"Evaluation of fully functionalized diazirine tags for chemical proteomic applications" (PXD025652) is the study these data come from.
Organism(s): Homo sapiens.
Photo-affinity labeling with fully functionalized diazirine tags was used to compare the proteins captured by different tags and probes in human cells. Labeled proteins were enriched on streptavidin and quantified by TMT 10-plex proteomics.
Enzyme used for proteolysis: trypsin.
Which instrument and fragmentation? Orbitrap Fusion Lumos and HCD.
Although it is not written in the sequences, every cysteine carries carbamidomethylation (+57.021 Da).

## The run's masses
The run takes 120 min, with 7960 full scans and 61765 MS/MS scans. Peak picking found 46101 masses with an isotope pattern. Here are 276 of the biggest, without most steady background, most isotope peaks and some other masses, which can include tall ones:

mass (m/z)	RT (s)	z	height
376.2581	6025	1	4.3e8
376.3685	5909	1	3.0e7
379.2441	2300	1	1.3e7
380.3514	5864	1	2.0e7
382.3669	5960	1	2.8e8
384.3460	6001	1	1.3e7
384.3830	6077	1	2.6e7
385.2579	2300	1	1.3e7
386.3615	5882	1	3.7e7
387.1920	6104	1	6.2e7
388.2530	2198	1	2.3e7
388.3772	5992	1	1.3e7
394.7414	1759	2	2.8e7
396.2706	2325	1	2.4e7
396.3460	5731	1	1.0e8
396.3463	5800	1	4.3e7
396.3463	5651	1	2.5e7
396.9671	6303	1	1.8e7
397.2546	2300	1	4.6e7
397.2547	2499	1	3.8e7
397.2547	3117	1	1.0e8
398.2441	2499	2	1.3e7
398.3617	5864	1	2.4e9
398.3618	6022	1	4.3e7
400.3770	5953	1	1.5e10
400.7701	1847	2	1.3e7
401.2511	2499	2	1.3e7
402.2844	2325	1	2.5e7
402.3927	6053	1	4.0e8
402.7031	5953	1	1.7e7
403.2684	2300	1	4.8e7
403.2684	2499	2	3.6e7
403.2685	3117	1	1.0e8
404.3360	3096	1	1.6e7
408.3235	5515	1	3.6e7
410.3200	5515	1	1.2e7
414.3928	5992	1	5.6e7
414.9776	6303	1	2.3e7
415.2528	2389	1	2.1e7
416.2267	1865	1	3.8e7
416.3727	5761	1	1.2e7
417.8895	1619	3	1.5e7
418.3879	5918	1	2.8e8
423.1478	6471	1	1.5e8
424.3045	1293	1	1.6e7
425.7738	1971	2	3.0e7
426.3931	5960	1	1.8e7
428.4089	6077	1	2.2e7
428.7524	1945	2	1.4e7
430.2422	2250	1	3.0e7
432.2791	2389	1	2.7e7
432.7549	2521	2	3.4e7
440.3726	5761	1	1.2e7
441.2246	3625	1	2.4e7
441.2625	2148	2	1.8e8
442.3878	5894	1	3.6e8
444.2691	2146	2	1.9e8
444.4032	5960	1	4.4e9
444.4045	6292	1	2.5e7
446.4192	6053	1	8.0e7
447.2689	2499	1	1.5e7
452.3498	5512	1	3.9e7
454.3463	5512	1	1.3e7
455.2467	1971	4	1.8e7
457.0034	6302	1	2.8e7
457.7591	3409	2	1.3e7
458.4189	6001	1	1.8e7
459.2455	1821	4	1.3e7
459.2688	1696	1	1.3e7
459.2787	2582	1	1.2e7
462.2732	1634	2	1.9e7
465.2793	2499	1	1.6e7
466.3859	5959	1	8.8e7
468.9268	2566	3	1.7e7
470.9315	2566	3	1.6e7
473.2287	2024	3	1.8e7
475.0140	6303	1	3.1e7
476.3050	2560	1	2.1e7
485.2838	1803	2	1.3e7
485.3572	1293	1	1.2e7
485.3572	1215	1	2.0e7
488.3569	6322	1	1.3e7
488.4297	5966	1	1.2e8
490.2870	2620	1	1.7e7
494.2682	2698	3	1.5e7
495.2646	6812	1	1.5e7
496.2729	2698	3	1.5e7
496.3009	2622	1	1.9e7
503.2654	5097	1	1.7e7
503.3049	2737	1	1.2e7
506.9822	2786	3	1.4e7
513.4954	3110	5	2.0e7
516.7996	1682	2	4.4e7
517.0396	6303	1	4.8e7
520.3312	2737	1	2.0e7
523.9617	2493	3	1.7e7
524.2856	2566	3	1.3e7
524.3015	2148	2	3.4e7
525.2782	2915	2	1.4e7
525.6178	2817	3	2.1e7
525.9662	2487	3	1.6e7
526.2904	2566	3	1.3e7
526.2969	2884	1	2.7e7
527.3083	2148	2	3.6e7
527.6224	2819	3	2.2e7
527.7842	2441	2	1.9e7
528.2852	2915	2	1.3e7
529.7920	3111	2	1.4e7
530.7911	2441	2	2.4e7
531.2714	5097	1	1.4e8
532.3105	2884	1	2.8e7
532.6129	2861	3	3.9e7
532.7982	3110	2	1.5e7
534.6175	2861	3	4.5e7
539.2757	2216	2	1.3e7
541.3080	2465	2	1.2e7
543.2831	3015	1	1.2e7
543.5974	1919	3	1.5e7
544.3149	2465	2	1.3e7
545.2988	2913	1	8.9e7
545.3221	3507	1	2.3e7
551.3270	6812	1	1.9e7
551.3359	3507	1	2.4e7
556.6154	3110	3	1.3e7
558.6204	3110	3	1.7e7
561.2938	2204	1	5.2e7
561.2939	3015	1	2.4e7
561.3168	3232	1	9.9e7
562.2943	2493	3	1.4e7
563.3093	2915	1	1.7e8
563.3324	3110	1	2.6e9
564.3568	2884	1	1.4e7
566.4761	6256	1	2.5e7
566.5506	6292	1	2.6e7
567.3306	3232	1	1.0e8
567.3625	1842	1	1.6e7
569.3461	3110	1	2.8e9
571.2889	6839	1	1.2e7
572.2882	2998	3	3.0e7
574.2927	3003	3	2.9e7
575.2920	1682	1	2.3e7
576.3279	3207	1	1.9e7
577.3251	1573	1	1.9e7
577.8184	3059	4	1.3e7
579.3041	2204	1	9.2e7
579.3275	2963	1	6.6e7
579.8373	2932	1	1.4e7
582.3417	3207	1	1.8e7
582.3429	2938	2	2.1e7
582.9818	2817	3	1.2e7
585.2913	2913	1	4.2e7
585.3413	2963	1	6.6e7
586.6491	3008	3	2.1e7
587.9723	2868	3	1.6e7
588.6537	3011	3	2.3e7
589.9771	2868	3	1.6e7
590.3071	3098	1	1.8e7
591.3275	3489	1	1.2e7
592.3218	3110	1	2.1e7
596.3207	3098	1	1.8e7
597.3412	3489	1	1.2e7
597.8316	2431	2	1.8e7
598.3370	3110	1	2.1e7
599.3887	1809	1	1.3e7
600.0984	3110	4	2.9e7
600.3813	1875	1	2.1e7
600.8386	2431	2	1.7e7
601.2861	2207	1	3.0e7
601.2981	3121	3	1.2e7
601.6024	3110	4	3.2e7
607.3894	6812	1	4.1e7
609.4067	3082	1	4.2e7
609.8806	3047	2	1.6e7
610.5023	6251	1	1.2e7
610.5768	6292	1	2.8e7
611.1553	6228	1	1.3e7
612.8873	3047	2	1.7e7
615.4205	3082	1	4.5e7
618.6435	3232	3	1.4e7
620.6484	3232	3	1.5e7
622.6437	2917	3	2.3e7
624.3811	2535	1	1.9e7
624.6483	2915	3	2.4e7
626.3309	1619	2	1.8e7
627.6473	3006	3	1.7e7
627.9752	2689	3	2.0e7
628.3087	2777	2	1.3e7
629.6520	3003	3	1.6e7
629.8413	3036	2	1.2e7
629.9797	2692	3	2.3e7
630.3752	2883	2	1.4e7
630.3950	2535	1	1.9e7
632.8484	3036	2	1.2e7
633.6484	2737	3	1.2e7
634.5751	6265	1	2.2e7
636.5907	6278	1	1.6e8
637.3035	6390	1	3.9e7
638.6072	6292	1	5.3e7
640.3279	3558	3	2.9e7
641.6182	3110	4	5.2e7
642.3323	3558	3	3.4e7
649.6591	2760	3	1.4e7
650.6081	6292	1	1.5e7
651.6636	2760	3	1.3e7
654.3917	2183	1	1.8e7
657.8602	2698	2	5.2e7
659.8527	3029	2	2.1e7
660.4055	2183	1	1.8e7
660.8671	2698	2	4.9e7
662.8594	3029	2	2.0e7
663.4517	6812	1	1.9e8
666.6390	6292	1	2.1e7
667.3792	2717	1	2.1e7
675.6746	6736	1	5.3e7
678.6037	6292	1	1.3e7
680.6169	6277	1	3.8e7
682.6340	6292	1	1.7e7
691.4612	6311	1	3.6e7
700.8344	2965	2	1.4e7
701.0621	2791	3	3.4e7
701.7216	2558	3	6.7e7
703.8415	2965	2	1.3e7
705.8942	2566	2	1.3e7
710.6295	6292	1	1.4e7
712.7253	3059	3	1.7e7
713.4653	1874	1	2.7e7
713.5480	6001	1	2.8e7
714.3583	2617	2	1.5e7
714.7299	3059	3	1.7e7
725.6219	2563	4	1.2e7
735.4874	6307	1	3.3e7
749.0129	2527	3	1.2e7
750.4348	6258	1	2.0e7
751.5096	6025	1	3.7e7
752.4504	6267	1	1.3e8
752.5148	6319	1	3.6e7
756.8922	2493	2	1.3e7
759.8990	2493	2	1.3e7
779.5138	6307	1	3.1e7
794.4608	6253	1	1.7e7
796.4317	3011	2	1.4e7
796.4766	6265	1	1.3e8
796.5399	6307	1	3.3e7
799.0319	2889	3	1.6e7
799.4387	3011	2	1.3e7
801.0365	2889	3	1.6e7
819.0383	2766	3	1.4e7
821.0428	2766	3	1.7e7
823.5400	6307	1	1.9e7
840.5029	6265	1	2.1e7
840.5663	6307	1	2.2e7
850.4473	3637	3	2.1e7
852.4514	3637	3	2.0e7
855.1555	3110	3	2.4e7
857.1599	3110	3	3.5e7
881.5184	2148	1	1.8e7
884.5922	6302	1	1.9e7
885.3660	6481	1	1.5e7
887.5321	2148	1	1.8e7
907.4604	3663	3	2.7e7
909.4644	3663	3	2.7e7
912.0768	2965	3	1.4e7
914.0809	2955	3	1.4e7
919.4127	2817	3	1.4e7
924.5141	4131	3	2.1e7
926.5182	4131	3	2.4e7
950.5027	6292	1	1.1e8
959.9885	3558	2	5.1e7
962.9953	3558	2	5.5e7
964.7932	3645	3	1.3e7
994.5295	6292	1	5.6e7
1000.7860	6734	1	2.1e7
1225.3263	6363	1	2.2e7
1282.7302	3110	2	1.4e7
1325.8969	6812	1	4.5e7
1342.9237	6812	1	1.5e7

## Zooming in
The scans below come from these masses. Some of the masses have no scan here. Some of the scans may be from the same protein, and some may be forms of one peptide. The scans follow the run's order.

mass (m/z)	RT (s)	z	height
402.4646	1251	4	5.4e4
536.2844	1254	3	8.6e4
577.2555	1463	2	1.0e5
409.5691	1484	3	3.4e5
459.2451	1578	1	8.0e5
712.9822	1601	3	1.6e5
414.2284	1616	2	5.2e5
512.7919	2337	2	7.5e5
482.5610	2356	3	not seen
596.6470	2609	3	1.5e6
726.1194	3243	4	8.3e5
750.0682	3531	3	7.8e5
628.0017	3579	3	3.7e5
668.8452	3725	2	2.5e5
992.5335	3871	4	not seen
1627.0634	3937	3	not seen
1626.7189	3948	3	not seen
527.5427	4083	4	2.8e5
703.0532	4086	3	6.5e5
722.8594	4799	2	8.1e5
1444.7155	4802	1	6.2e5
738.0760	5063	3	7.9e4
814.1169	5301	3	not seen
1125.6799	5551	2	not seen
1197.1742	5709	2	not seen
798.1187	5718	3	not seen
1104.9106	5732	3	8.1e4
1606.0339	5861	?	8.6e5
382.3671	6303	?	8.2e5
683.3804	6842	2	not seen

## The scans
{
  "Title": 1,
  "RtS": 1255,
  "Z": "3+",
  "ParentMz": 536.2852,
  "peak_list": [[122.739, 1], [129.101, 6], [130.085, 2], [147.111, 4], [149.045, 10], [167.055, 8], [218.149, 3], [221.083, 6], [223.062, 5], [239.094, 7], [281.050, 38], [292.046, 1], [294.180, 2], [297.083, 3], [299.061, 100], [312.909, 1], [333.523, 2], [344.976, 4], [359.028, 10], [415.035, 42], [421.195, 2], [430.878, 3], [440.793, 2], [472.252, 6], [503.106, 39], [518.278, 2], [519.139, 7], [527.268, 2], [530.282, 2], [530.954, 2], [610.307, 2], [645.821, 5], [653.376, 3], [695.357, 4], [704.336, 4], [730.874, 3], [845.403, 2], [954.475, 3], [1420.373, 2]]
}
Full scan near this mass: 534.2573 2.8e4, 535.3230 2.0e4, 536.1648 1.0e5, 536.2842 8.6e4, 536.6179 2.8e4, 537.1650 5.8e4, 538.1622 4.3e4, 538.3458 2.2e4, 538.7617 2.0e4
Peak annotations: 129.101 (y1-H2O); 130.085 (y1-NH3); 147.111 (y1); 218.149 (y2); 421.195 (b8²⁺); 530.282 (prec-H2O³⁺); 610.307 (b11²⁺); 645.821 (b12²⁺); 653.376 (y6); 695.357 (b13²⁺); 704.336 (b7); 730.874 (b14²⁺); 954.475 (b9)
Proposed sequence: RGSNTTSHLHQAVAK
Match confidence: 0.90
Source protein: Cytochrome b-c1 complex subunit 2, mitochondrial (UQCRC2, P22695)

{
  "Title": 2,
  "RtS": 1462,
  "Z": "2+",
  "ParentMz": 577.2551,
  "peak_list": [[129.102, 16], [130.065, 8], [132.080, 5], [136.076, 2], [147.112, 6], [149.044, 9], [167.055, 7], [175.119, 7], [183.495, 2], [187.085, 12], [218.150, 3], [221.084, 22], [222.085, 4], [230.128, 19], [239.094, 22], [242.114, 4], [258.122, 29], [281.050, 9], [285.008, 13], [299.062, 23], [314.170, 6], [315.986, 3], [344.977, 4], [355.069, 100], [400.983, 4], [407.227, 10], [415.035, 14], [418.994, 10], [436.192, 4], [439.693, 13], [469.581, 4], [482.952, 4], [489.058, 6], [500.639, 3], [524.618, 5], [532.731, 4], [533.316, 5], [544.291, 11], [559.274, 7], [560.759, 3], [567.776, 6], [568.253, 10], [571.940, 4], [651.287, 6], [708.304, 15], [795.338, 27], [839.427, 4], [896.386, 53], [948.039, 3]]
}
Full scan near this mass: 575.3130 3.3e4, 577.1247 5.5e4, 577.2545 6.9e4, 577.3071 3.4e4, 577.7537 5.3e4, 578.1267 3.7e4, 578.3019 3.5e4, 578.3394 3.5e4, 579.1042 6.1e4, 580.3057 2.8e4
Peak annotations: 175.119 (y1); 230.128 (a2); 258.122 (b2); 436.192 (y3); 439.693 (y8-H2O²⁺); 532.731 (y9-H2O²⁺); 568.253 (prec-H2O²⁺); 651.287 (y5); 708.304 (y6); 795.338 (y7); 896.386 (y8)
Proposed sequence: AWTSGTNCTR
Match confidence: 0.99
Source protein: Non-selective voltage-gated ion channel VDAC2 (VDAC2, P45880)

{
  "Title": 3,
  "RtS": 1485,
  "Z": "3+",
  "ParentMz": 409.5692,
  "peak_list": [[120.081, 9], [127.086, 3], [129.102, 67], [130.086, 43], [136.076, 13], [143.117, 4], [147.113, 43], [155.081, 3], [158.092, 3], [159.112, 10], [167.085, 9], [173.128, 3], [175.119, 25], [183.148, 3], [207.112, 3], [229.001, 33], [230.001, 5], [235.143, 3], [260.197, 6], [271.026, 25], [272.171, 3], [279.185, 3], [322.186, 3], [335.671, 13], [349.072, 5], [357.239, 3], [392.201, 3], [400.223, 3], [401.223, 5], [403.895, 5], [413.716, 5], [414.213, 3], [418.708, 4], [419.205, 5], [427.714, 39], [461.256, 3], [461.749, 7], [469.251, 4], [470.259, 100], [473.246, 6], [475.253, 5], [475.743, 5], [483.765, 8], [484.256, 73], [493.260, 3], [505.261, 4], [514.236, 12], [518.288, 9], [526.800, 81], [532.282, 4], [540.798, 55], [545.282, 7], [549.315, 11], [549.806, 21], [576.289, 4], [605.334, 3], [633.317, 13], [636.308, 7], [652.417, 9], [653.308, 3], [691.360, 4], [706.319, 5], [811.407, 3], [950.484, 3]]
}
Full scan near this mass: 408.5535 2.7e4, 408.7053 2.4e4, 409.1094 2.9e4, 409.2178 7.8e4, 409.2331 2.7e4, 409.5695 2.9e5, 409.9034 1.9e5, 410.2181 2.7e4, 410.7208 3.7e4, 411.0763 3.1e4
Peak annotations: 129.102 (y1-H2O); 130.086 (y1-NH3); 147.113 (y1); 260.197 (y2); 279.185 (y5²⁺); 335.671 (b5²⁺); 357.239 (y6²⁺); 403.895 (prec-NH3³⁺); 418.708 (b7-H2O²⁺); 419.205 (b7-NH3²⁺); 427.714 (b7²⁺); 475.253 (b8-H2O²⁺); 475.743 (b8-NH3²⁺); 484.256 (b8²⁺); 514.236 (b4); 526.800 (y9-H2O²⁺); 532.282 (b9-NH3²⁺); 540.798 (b9²⁺); 653.308 (b5-NH3); 950.484 (b8-NH3)
Proposed sequence: RNQDRPSLLK
Match confidence: 0.99
Source protein: Ceramide synthase 2 (CERS2, Q96G23)

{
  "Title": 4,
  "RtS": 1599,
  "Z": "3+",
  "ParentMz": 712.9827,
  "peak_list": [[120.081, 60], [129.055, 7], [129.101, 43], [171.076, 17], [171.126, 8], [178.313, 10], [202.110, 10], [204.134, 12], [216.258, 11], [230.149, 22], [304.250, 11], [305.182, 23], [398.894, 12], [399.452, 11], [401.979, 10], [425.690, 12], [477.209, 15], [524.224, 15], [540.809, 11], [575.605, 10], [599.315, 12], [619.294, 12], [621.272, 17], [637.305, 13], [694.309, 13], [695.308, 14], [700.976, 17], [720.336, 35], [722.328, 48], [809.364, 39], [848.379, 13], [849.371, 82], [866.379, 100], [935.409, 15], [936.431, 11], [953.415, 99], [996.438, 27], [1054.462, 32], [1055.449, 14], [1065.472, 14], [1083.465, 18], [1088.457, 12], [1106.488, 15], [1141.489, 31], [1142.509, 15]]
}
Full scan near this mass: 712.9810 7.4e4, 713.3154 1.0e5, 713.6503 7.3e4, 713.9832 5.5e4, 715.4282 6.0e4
Peak annotations: 120.081 (imm(F)); 129.101 (y1-H2O); 204.134 (y2); 230.149 (b2); 305.182 (y3); 477.209 (b4); 621.272 (b6); 720.336 (b7); 722.328 (y7); 809.364 (y8); 848.379 (y9-H2O); 849.371 (b8); 866.379 (y9); 935.409 (y10-H2O); 953.415 (y10); 996.438 (b9); 1054.462 (y11); 1065.472 (b10-H2O); 1083.465 (b10); 1141.489 (y12)
Proposed sequence: TKSCSGVEFSTSGSSNTDTGK
Match confidence: 0.99
Source protein: Non-selective voltage-gated ion channel VDAC2 (VDAC2, P45880)

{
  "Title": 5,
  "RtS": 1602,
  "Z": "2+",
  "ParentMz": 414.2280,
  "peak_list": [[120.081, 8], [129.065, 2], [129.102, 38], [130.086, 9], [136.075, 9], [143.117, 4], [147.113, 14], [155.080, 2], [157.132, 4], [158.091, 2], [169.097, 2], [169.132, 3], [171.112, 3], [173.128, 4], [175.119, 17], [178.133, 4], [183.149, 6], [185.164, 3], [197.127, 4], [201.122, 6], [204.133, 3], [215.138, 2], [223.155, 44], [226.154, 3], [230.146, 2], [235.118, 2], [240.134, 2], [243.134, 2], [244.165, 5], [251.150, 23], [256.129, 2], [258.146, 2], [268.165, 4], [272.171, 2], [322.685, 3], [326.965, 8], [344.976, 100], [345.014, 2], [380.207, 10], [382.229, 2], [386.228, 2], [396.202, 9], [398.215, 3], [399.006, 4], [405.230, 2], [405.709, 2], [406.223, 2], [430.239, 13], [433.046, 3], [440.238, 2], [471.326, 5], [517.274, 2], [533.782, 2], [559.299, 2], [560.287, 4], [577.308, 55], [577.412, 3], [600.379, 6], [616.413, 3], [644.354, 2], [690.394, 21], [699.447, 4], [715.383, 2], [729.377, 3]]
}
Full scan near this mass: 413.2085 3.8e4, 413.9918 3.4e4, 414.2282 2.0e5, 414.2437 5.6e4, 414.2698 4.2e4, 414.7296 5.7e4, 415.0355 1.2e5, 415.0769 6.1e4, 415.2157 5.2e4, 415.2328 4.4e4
Peak annotations: 120.081 (imm(F)); 158.091 (y1-NH3); 175.119 (y1); 223.155 (a2); 251.150 (b2); 256.129 (internal PAS); 380.207 (b3-H2O); 398.215 (b3); 430.239 (y4); 559.299 (y5-H2O); 560.287 (y5-NH3); 577.308 (y5); 690.394 (y6)
Proposed sequence: HIFPASR
Match confidence: 0.60
Source protein: Protein FAM50A (FAM50A, Q14320) (or a close relative), if the peptide is right

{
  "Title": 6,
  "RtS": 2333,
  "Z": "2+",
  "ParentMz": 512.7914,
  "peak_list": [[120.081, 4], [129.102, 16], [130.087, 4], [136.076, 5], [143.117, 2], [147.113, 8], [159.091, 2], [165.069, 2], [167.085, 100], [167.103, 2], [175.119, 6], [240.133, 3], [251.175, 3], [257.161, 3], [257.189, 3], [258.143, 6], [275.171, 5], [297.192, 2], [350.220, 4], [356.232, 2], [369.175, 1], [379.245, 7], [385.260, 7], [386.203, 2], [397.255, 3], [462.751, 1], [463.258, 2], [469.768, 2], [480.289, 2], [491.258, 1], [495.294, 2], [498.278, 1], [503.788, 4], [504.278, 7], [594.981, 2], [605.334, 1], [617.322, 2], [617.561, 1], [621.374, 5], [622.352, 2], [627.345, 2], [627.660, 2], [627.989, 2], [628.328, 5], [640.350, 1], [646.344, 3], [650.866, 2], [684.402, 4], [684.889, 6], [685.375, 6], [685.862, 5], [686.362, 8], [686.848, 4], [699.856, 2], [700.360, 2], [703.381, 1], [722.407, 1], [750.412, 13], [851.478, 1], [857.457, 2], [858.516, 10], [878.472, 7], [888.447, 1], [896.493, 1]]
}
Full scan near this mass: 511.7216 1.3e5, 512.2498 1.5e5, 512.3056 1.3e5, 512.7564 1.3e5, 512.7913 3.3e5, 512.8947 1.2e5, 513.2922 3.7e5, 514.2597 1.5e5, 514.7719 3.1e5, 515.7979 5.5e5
Peak annotations: 129.102 (y1-H2O); 130.087 (y1-NH3); 147.113 (y1); 257.161 (y2-H2O); 258.143 (y2-NH3); 275.171 (y2); 379.245 (b3); 386.203 (y3-H2O); 491.258 (b4-NH3); 503.788 (prec-H2O²⁺); 504.278 (prec-NH3²⁺); 621.374 (b5); 628.328 (y5-H2O); 646.344 (y5); 750.412 (b6); 878.472 (b7)
Proposed sequence: LHKEIEQK
Match confidence: 0.40
Source protein: Geminin (GMNN, O75496), if the peptide is right

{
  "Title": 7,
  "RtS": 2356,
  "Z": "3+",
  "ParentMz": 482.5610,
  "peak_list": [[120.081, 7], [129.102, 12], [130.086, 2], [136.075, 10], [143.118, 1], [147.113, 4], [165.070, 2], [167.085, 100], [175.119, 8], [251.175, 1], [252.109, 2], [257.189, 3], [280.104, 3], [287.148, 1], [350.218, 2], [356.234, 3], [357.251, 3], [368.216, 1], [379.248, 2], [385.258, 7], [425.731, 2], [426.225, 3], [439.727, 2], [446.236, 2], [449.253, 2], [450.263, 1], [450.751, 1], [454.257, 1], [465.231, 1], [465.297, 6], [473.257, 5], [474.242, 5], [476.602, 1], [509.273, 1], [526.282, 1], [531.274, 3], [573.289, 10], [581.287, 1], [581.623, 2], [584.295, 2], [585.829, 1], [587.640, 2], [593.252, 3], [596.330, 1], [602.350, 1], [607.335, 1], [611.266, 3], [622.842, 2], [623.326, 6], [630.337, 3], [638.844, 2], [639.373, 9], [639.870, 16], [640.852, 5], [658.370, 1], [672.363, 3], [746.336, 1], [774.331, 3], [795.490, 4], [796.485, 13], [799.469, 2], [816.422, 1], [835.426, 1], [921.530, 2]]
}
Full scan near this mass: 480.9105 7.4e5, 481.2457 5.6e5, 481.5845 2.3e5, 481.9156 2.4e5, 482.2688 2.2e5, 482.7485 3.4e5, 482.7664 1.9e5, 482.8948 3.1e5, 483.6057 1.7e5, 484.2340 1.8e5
Peak annotations: 120.081 (imm(F)); 136.075 (imm(Y)); 175.119 (y1); 252.109 (a2); 280.104 (b2); 287.148 (y4²⁺); 426.225 (y3); 573.289 (y4); 593.252 (b5-H2O); 611.266 (b5); 672.363 (y5); 774.331 (b6); 835.426 (y6)
Proposed sequence: [Formyl]-NHPSFYVFNHR
Match confidence: 0.85
Source protein: ER membrane protein complex subunit 5 (MMGT1, Q8N4V1)

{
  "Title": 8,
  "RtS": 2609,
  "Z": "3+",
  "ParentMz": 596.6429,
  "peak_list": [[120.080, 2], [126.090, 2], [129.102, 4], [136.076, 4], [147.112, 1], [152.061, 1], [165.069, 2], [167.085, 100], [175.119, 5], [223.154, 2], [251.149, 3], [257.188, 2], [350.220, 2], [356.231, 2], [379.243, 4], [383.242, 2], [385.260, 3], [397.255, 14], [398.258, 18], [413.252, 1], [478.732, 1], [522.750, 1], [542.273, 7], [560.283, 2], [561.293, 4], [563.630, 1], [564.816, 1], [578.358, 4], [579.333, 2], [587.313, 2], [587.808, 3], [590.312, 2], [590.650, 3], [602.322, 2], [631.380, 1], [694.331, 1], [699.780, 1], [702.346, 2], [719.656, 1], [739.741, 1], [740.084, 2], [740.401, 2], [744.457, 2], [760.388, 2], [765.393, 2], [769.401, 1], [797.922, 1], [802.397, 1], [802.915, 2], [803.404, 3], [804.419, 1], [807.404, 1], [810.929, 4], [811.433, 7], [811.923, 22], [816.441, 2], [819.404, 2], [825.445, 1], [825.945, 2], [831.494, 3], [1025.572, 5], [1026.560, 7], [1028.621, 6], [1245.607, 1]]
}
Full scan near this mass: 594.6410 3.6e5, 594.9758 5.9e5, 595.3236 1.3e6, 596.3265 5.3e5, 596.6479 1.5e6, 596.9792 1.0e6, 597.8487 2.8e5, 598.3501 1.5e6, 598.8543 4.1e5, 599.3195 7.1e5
Peak annotations: nothing assigned
Proposed sequence: unidentified

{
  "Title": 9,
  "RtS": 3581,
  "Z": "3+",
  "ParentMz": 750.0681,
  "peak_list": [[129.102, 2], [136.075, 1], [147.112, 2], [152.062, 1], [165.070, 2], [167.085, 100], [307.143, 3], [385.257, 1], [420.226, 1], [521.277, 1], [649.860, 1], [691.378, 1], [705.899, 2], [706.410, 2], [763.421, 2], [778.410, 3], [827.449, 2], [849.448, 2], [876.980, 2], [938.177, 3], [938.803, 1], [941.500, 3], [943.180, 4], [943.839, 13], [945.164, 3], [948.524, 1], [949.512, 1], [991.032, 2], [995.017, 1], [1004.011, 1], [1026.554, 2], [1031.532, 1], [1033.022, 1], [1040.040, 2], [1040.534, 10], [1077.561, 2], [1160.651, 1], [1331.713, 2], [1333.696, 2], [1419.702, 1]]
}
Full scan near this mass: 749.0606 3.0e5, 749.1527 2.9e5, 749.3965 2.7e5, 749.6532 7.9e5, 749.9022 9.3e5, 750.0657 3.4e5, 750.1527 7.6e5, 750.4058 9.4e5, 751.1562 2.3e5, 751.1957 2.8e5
Peak annotations: 129.102 (y1-H2O); 147.112 (y1); 941.500 (y20²⁺); 949.512 (b10)
Proposed sequence: VPAPKTSGNPANSARKPGSAGGPK picked at isotope +2
Match confidence: 0.55
Close rivals: LELDLHGLREETSAHIERK picked at isotope +2 (0.10)
The evidence is split between these peptides.
Source protein: Isoform 2 of CLIP-associating protein 2 (CLASP2, O75122-2) (or a close relative), if the peptide is right

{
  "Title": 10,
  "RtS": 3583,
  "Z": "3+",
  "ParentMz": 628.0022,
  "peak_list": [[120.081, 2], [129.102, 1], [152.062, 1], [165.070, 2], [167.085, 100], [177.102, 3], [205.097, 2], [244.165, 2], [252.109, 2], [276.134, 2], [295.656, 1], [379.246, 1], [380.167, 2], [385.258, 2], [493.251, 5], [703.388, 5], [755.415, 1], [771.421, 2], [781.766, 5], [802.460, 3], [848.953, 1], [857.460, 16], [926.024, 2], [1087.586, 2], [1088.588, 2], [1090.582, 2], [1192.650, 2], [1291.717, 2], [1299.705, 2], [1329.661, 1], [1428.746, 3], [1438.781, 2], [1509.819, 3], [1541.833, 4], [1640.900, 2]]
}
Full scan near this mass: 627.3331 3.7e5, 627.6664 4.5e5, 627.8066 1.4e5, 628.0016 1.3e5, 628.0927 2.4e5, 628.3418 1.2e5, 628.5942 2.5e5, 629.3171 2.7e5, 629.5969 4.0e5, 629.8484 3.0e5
Peak annotations: 129.102 (y1-H2O); 244.165 (y2); 771.421 (y15²⁺); 1541.833 (y15)
Proposed sequence: RPSVGSQSNQAGQGKRPK
Match confidence: 0.20
Close rivals: TLSVSSKN[Deamidated]ISLHGDGPLR (0.10)
The evidence is split between these peptides.

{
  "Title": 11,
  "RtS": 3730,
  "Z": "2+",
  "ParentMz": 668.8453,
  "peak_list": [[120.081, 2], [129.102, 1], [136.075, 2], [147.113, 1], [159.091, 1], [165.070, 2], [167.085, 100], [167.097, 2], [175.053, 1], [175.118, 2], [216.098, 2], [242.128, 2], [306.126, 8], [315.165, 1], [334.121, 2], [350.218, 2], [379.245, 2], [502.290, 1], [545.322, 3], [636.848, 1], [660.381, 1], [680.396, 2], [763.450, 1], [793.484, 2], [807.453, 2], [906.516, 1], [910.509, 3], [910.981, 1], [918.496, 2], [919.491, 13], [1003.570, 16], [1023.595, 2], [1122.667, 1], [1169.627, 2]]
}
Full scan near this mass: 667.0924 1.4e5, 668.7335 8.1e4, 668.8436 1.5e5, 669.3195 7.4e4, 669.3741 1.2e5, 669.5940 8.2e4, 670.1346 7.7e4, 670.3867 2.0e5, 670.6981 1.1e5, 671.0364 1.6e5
Peak annotations: 120.081 (imm(F)); 159.091 (imm(W)); 175.118 (y1); 306.126 (a2); 334.121 (b2); 502.290 (y8²⁺); 636.848 (prec-CH4SO²⁺); 660.381 (y5); 807.453 (y6); 906.516 (y7); 1003.570 (y8)
Proposed sequence: M[Oxidation]WPVFWTVVR
Match confidence: 0.99
Source protein: Small integral membrane protein 12 (SMIM12, Q96EX1)

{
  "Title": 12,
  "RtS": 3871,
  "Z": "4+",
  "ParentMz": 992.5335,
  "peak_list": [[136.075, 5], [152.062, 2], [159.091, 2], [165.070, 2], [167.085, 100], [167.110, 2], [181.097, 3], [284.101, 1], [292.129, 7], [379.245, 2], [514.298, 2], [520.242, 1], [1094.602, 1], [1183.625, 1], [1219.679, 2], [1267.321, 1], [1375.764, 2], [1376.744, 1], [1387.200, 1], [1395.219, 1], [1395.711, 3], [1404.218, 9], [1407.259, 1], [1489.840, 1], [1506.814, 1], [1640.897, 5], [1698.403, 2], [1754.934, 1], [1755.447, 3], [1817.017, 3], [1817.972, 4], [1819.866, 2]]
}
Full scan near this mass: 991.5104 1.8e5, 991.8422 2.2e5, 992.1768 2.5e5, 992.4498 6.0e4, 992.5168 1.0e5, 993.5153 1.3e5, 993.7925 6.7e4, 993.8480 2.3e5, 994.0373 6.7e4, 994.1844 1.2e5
Peak annotations: 136.075 (imm(Y)); 1219.679 (y11); 1375.764 (y13); 1376.744 (b13)
Proposed sequence: FGIAAKYQLDPTASISAKVNN[Deamidated]SSLIGVGYTQTLRPGVK picked at isotope +1
Match confidence: 0.25
Close rivals: FGIAAKYQLDPTASISAKVN[Deamidated]NSSLIGVGYTQTLRPGVK picked at isotope +1 (0.25); FGIAAKYQLDPTASISAKVNNSSLIGVGYTQTLRPGVK picked at isotope +2 (0.05)
Either deamidation, or the instrument picked a heavier isotope.
Source protein: Non-selective voltage-gated ion channel VDAC2 (VDAC2, P45880), if the peptide is right

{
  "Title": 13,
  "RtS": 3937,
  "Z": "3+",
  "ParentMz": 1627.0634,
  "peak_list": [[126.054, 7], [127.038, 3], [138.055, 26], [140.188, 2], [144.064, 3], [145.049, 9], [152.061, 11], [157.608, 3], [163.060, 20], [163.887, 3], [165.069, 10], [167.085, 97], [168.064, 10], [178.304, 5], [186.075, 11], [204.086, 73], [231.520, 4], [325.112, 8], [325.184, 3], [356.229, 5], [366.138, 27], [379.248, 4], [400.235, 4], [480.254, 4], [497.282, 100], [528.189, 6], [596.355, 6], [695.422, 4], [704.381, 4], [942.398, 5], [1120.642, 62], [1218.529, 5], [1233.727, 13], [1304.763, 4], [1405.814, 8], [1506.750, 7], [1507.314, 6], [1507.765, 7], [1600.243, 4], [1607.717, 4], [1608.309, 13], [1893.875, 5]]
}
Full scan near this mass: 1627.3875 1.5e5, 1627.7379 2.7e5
Peak annotations: 138.055 (ox HexNAc fragment); 144.064 (ox HexNAc fragment); 168.064 (ox HexNAc-2H2O); 186.075 (ox HexNAc-H2O); 204.086 (ox HexNAc); 325.184 (internal PLN); 366.138 (ox HexHexNAc); 400.235 (y3); 480.254 (y4-NH3); 497.282 (y4); 528.189 (ox Hex2HexNAc); 596.355 (y5); 695.422 (y6); 942.398 (b7); 1120.642 (y10); 1218.529 (b9); 1233.727 (y11); 1304.763 (y12); 1405.814 (y13); 1506.750 (Y0²⁺); 1607.717 (b12); 1608.309 (Y1²⁺)
Proposed sequence: YPQDYQFYIQN[Glycan:HexNAc2Hex9]FTALPLNTVVPPQR picked at isotope +2
Match confidence: 0.90
Source protein: Translocon-associated protein subunit alpha (SSR1, P43307)

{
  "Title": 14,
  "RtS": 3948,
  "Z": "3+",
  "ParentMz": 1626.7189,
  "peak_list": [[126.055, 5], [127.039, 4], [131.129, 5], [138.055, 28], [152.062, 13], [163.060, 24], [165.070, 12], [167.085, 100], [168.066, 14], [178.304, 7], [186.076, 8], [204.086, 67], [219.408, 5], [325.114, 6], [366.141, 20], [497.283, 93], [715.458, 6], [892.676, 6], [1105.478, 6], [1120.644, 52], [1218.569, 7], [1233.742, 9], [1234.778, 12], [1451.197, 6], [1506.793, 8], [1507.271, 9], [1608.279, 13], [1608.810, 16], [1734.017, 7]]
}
Peak annotations: 138.055 (ox HexNAc fragment); 168.066 (ox HexNAc-2H2O); 186.076 (ox HexNAc-H2O); 204.086 (ox HexNAc); 366.141 (ox HexHexNAc); 497.283 (y4); 1105.478 (b8); 1120.644 (y10); 1218.569 (b9); 1233.742 (y11); 1506.793 (Y0²⁺); 1608.279 (Y1²⁺)
Proposed sequence: YPQDYQFYIQN[Glycan:HexNAc2Hex9]FTALPLNTVVPPQR picked at isotope +1
Match confidence: 0.90
Source protein: Translocon-associated protein subunit alpha (SSR1, P43307)

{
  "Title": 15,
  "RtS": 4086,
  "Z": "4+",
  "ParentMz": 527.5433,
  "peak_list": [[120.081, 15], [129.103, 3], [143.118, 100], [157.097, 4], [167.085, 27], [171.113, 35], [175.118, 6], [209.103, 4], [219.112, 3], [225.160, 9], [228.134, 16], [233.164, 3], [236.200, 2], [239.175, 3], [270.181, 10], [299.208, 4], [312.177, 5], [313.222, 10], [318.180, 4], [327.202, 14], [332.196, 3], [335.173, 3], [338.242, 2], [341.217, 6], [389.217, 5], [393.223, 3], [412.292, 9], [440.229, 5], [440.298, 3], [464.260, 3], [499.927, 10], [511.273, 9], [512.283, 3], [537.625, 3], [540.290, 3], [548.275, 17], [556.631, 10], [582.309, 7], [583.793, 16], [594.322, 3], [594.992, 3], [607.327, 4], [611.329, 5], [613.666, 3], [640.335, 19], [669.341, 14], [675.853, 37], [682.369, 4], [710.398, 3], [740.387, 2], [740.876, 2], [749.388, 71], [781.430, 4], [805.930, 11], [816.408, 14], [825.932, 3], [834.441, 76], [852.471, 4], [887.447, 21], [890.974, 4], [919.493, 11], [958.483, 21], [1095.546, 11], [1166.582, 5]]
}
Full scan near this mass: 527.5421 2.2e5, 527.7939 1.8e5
Peak annotations: 120.081 (imm(F)); 129.103 (internal VG-CO); 143.118 (a2); 157.097 (internal VG); 171.113 (b2); 175.118 (y1); 209.103 (internal AH); 219.112 (internal FA); 228.134 (internal GIG); 270.181 (b3); 299.208 (a4); 312.177 (y2); 318.180 (internal GLF); 327.202 (b4); 332.196 (internal LFA); 335.173 (y6²⁺); 341.217 (internal GIGL); 389.217 (internal GLFA); 393.223 (internal ALAH); 499.927 (y14³⁺); 511.273 (y4); 537.625 (y15³⁺); 548.275 (y10²⁺); 556.631 (y16³⁺); 582.309 (y5); 583.793 (y11²⁺); 594.322 (y17³⁺); 640.335 (y12²⁺); 669.341 (y6); 675.853 (y13²⁺); 740.387 (y14-H2O²⁺); 740.876 (y14-NH3²⁺); 749.388 (y14²⁺); 805.930 (y15²⁺); 816.408 (y7); 825.932 (y16-NH3²⁺); 834.441 (y16²⁺); 887.447 (y8); 890.974 (y17²⁺); 919.493 (y18²⁺); 958.483 (y9); 1095.546 (y10); 1166.582 (y11)
Proposed sequence: GLVGIGLFALAHAAFSAAQHR
Match confidence: 0.99
Source protein: ER membrane protein complex subunit 5 (MMGT1, Q8N4V1)

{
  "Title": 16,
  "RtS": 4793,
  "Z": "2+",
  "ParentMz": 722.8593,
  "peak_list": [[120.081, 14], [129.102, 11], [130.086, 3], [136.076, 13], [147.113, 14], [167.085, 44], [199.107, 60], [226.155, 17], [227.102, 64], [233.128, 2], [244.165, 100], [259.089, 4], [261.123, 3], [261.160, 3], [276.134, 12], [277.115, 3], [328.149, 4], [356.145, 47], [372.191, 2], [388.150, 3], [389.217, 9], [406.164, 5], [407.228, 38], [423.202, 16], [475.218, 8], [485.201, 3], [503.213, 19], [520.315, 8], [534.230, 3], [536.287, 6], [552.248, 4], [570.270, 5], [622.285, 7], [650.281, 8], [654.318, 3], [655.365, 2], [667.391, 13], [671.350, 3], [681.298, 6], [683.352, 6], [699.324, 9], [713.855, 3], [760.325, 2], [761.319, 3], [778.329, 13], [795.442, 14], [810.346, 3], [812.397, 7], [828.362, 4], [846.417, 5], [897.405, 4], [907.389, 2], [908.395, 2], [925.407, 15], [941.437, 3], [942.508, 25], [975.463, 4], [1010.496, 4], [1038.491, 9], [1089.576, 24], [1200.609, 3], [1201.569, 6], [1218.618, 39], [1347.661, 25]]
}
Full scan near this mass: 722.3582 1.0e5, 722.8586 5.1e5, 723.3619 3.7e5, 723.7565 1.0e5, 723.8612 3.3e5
Peak annotations: 120.081 (imm(F)); 129.102 (y1-H2O); 130.086 (y1-NH3); 136.076 (imm(Y)); 147.113 (y1); 199.107 (a2); 226.155 (y2-H2O); 227.102 (b2); 233.128 (internal YP-CO); 244.165 (y2); 261.123 (internal YP); 261.160 (internal FL); 276.134 (internal FQ); 328.149 (a3); 356.145 (b3); 388.150 (internal EEF-H2O); 389.217 (y3-H2O); 406.164 (internal EEF); 407.228 (y3); 423.202 (internal FFQ); 475.218 (a4); 485.201 (b4-H2O); 503.213 (b4); 520.315 (y4); 536.287 (internal FQFL); 552.248 (internal EFFQ); 570.270 (internal FFQF); 622.285 (a5); 650.281 (b5); 713.855 (prec-H2O²⁺); 760.325 (b6-H2O); 761.319 (b6-NH3); 795.442 (y6); 925.407 (b7); 942.508 (y7); 1010.496 (a8); 1038.491 (b8); 1089.576 (y8); 1200.609 (y9-H2O); 1218.618 (y9); 1347.661 (y10)
Proposed sequence: PEEFFQFLYPK
Match confidence: 0.99
Source protein: ATP synthase peripheral stalk subunit b, mitochondrial (ATP5PB, P24539)

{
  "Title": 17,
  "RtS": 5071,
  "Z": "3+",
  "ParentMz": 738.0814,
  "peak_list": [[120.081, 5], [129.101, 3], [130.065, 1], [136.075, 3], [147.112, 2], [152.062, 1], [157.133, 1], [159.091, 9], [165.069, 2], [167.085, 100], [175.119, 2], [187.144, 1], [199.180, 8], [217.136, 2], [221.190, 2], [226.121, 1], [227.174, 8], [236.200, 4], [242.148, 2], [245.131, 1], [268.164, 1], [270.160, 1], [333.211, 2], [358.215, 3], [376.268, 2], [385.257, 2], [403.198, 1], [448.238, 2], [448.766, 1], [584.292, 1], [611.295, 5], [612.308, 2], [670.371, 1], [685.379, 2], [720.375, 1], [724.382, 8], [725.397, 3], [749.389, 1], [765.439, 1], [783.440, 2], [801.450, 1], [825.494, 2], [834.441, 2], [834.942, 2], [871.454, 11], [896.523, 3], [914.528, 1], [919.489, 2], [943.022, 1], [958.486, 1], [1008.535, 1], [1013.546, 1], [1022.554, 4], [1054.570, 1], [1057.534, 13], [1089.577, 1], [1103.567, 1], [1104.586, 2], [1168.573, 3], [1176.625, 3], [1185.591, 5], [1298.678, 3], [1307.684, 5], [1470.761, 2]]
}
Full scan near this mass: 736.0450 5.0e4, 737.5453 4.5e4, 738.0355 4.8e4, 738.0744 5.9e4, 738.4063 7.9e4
Peak annotations: 120.081 (imm(F)); 129.101 (y1-H2O); 136.075 (imm(Y)); 147.112 (y1); 159.091 (imm(W)); 199.180 (a2); 227.174 (b2); 333.211 (y3); 358.215 (b3); 403.198 (internal MIGT); 448.238 (y4); 584.292 (y9-H2O²⁺); 611.295 (y5); 724.382 (y6); 825.494 (b8-H2O); 834.441 (y14-NH3²⁺); 834.942 (y14-NH3²⁺ 13C); 871.454 (y7); 896.523 (b9-H2O); 914.528 (b9); 919.489 (y16-NH3²⁺); 1057.534 (y8); 1168.573 (y9-NH3); 1185.591 (y9); 1298.678 (y10); 1470.761 (y12)
Proposed sequence: IIMIGTLTALQWFIYDSVK
Match confidence: 0.90
Source protein: Solute carrier family 25 member 3 (SLC25A3, Q00325)

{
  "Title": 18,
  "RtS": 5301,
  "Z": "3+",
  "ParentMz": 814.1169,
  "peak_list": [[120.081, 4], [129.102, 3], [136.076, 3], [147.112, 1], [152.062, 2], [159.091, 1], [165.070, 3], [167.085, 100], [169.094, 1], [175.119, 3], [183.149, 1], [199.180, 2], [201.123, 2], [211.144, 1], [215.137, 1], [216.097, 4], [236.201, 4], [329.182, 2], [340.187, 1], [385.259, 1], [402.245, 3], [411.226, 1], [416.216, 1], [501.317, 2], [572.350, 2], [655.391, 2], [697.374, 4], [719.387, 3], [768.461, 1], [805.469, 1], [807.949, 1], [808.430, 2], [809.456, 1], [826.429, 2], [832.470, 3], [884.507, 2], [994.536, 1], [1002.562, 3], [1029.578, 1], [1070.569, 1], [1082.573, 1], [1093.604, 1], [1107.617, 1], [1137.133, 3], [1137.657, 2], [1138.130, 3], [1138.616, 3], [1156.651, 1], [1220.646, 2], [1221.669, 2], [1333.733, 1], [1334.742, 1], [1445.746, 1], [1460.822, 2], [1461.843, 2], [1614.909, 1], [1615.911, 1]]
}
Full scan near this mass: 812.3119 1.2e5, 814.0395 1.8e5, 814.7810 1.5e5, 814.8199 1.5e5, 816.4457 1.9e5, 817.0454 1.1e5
Peak annotations: 159.091 (imm(W)); 175.119 (y1); 216.097 (b2); 329.182 (b3); 402.245 (y4); 416.216 (b4); 501.317 (y5); 572.350 (y6); 655.391 (y7-CH4SO); 719.387 (y7); 807.949 (y15²⁺); 808.430 (prec-NH3³⁺); 826.429 (b8); 832.470 (y8); 994.536 (b10); 1002.562 (y10); 1107.617 (b11); 1156.651 (y11-CH4SO); 1220.646 (y11); 1333.733 (y12); 1334.742 (y12 13C); 1614.909 (y15); 1615.911 (y15 13C)
Proposed sequence: SQLSPLEAPALLW[Dioxidation]GLLM[Oxidation]AVGAVR
Match confidence: 0.90
Source protein: Lipase maturation factor 2 (LMF2, Q9BU23)

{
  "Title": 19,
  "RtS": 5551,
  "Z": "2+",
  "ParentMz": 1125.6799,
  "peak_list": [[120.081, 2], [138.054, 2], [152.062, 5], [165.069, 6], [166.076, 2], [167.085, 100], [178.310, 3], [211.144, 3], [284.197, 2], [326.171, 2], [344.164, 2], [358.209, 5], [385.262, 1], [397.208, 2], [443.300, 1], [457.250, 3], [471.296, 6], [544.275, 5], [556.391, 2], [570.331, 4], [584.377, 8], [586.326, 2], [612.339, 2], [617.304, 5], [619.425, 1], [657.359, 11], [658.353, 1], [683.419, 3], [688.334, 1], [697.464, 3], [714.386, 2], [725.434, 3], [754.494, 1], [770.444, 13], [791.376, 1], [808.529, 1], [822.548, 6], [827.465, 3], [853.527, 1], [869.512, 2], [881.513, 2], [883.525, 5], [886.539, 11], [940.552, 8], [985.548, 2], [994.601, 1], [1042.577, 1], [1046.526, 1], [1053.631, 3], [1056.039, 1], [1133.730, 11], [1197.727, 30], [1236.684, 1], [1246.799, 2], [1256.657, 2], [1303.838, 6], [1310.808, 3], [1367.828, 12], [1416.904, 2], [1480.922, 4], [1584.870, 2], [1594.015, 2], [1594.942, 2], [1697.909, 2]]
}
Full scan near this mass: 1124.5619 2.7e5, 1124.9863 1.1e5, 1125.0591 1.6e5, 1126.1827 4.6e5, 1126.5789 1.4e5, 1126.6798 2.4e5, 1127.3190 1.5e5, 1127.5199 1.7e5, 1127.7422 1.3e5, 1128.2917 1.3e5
Peak annotations: 120.081 (imm(F)); 284.197 (internal LIG); 326.171 (internal DPL); 344.164 (internal PVM[Oxidation]); 358.209 (internal PLF); 397.208 (b4); 457.250 (internal IPVM[Oxidation]); 471.296 (internal PLFL); 544.275 (b5); 570.331 (internal PVM[Oxidation]LI); 584.377 (internal PLFLL); 657.359 (b6); 683.419 (internal PVM[Oxidation]LIL); 697.464 (internal PLFLLI); 770.444 (b7); 822.548 (y8-CH4SO); 869.512 (y8-NH3); 883.525 (b8); 886.539 (y8); 940.552 (b9); 1053.631 (b10); 1133.730 (y11-CH4SO); 1197.727 (y11); 1303.838 (y13-CH4SO); 1310.808 (y12); 1367.828 (y13); 1480.922 (y14)
Proposed sequence: ADPLFLLIGLPTIPVM[Oxidation]LILGK
Match confidence: 0.90
Source protein: E3 ubiquitin-protein ligase MARCHF5 (MARCHF5, Q9NX47)

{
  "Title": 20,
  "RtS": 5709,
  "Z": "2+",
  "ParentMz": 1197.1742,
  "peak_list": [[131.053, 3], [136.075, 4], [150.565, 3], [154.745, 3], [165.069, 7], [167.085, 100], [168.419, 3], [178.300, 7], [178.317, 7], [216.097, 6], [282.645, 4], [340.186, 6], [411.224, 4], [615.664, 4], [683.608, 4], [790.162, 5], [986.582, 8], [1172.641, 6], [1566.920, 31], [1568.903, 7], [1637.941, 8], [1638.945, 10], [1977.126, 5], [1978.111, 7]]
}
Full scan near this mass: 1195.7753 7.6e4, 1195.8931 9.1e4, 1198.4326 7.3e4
Peak annotations: 216.097 (b2); 340.186 (internal PLE); 411.224 (internal PLEA); 986.582 (y10); 1172.641 (y11); 1566.920 (y15); 1637.941 (y16); 1638.945 (y16 13C); 1977.126 (y19)
Proposed sequence: SQLSPLEAPALLWGLLMAVGAVR picked at isotope +1
Match confidence: 0.90
Source protein: Lipase maturation factor 2 (LMF2, Q9BU23)

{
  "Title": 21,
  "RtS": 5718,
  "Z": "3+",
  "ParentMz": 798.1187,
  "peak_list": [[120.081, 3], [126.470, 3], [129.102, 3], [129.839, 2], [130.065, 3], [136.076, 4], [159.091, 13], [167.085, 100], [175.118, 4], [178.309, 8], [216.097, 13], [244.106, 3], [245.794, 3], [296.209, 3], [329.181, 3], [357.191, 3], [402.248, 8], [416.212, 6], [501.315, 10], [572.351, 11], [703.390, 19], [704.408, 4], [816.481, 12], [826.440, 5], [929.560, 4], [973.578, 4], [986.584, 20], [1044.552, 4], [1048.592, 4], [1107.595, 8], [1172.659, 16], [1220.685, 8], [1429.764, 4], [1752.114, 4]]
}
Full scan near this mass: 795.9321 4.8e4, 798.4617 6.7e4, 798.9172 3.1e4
Against scan 18, this peptide measures about 47.99 Da lighter. Shared peaks include scan 18's b3, b4, b8, b11, y1, y4, y5 and y6. Moved by the same mass: that scan's y11 to 1172.659.
Peak annotations: 159.091 (imm(W)); 175.118 (y1); 216.097 (b2); 244.106 (internal WG); 329.181 (b3); 357.191 (internal LWG); 402.248 (y4); 416.212 (b4); 501.315 (y5); 572.351 (y6); 703.390 (y7); 816.481 (y8); 826.440 (b8); 929.560 (y9); 986.584 (y10); 1107.595 (b11); 1172.659 (y11); 1220.685 (b12)
Proposed sequence: SQLSPLEAPALLWGLLMAVGAVR
Match confidence: 0.99
Source protein: Lipase maturation factor 2 (LMF2, Q9BU23)

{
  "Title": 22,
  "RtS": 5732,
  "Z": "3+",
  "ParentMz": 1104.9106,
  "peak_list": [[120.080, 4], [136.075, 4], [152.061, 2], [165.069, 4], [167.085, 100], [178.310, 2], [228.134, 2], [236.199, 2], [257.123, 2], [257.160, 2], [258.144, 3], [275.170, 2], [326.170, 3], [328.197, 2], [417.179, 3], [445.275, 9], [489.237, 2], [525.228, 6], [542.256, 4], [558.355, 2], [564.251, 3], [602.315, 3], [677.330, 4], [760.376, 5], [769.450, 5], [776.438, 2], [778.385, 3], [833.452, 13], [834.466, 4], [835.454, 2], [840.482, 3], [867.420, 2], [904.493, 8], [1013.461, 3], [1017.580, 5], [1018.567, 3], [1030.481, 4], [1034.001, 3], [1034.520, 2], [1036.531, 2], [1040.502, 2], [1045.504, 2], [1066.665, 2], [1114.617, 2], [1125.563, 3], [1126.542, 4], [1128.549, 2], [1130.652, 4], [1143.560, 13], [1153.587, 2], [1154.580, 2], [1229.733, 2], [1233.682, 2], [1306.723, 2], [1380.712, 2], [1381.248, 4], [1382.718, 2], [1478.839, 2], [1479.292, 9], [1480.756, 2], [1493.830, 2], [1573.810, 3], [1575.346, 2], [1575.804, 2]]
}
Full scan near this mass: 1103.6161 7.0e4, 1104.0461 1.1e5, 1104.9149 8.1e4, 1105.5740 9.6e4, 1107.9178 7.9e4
Peak annotations: 120.080 (imm(F)); 136.075 (imm(Y)); 257.160 (y2-H2O); 258.144 (y2-NH3); 275.170 (y2); 326.170 (internal PDL); 417.179 (internal PTM[Oxidation]A); 445.275 (y4); 489.237 (internal PDLY); 525.228 (b5-NH3); 542.256 (b5); 558.355 (y5); 564.251 (internal PTM[Oxidation]AF); 602.315 (internal PDLYI); 677.330 (internal PTM[Oxidation]AFI); 769.450 (y8-CH4SO); 776.438 (y7); 833.452 (y8); 867.420 (b8); 904.493 (y9); 1013.461 (b9-NH3); 1017.580 (y10); 1030.481 (b9); 1066.665 (y11-CH4SO); 1125.563 (b10-H2O); 1126.542 (b10-NH3); 1130.652 (y11); 1143.560 (b10); 1229.733 (y12); 1493.830 (y14)
Proposed sequence: QDLNAPDLYIPTM[Oxidation]AFITYVLLAGM[Oxidation]ALGIQK
Match confidence: 0.90
Source protein: Protein YIF1A (YIF1A, O95070)

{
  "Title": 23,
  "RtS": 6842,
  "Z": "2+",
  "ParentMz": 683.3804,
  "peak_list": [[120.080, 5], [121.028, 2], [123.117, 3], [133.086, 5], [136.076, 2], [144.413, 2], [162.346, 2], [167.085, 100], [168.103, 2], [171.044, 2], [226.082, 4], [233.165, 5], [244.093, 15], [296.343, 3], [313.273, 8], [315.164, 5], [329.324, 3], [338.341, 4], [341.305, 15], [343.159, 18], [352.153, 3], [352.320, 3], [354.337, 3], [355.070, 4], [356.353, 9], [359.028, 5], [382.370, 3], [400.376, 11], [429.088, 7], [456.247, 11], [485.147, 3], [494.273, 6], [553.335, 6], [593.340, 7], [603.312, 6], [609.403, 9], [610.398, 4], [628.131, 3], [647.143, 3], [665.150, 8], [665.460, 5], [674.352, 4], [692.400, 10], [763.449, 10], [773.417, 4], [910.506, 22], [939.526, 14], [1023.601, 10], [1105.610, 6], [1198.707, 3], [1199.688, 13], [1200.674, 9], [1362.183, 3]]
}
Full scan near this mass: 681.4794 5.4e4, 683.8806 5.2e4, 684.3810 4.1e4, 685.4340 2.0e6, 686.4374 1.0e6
Peak annotations: 120.080 (imm(F)); 226.082 (b2-H2O); 244.093 (b2); 315.164 (a3); 343.159 (b3); 456.247 (b4); 494.273 (y4); 593.340 (y5); 603.312 (b5); 674.352 (b6); 692.400 (y6); 763.449 (y7); 773.417 (b7); 910.506 (y8); 1023.601 (y9)
Proposed sequence: [Formyl]-SQVLFAVVFTAR
Match confidence: 0.90
Source protein: ER lumen protein-retaining receptor 1 (KDELR1, P24390)

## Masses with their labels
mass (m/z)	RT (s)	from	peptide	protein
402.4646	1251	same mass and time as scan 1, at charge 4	RGSNTTSHLHQAVAK	UQCRC2
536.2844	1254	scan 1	RGSNTTSHLHQAVAK	UQCRC2
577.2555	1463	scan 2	AWTSGTNCTR	VDAC2
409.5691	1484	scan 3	RNQDRPSLLK	CERS2
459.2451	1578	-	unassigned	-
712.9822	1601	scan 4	TKSCSGVEFSTSGSSNTDTGK	VDAC2
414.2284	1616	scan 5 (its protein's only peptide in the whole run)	HIFPASR (uncertain)	FAM50A (or a close relative), if the peptide is right (rests on one peptide)
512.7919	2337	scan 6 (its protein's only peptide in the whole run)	LHKEIEQK (only a guess)	GMNN, if the peptide is right (rests on one peptide)
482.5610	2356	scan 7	[Formyl]-NHPSFYVFNHR	MMGT1
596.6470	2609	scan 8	unassigned	-
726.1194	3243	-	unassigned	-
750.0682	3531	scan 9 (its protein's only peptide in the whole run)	VPAPKTSGNPANSARKPGSAGGPK picked at isotope +2 (uncertain)	CLASP2 (or a close relative), if the peptide is right (rests on one peptide)
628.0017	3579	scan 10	RPSVGSQSNQAGQGKRPK (only a guess)	-
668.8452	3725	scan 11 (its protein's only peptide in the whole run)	M[Oxidation]WPVFWTVVR	SMIM12 (rests on one peptide)
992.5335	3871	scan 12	FGIAAKYQLDPTASISAKVNN[Deamidated]SSLIGVGYTQTLRPGVK picked at isotope +1 (only a guess)	VDAC2, if the peptide is right
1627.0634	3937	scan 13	YPQDYQFYIQN[Glycan:HexNAc2Hex9]FTALPLNTVVPPQR picked at isotope +2	SSR1
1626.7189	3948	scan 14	YPQDYQFYIQN[Glycan:HexNAc2Hex9]FTALPLNTVVPPQR picked at isotope +1	SSR1
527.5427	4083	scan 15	GLVGIGLFALAHAAFSAAQHR	MMGT1
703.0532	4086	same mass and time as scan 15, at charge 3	GLVGIGLFALAHAAFSAAQHR	MMGT1
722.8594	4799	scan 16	PEEFFQFLYPK	ATP5PB
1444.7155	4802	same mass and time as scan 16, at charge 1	PEEFFQFLYPK	ATP5PB
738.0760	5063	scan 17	IIMIGTLTALQWFIYDSVK	SLC25A3
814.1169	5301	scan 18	SQLSPLEAPALLW[Dioxidation]GLLM[Oxidation]AVGAVR	LMF2
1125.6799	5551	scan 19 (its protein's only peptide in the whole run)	ADPLFLLIGLPTIPVM[Oxidation]LILGK	MARCHF5 (rests on one peptide)
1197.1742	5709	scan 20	SQLSPLEAPALLWGLLMAVGAVR picked at isotope +1	LMF2
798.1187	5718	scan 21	SQLSPLEAPALLWGLLMAVGAVR	LMF2
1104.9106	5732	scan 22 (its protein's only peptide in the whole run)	QDLNAPDLYIPTM[Oxidation]AFITYVLLAGM[Oxidation]ALGIQK	YIF1A (rests on one peptide)
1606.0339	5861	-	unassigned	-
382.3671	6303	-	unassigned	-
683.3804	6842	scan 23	[Formyl]-SQVLFAVVFTAR	KDELR1

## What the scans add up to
- Scans 2 and 4: 2 peptides of Non-selective voltage-gated ion channel VDAC2 (VDAC2, P45880). These scans cover residues 44-64 and 220-229 of its 294 residues. Scan 12 may belong here too.
- Scans 7 and 15: 2 peptides of ER membrane protein complex subunit 5 (MMGT1, Q8N4V1). These scans cover residues 8-28 and 86-96 of its 131 residues.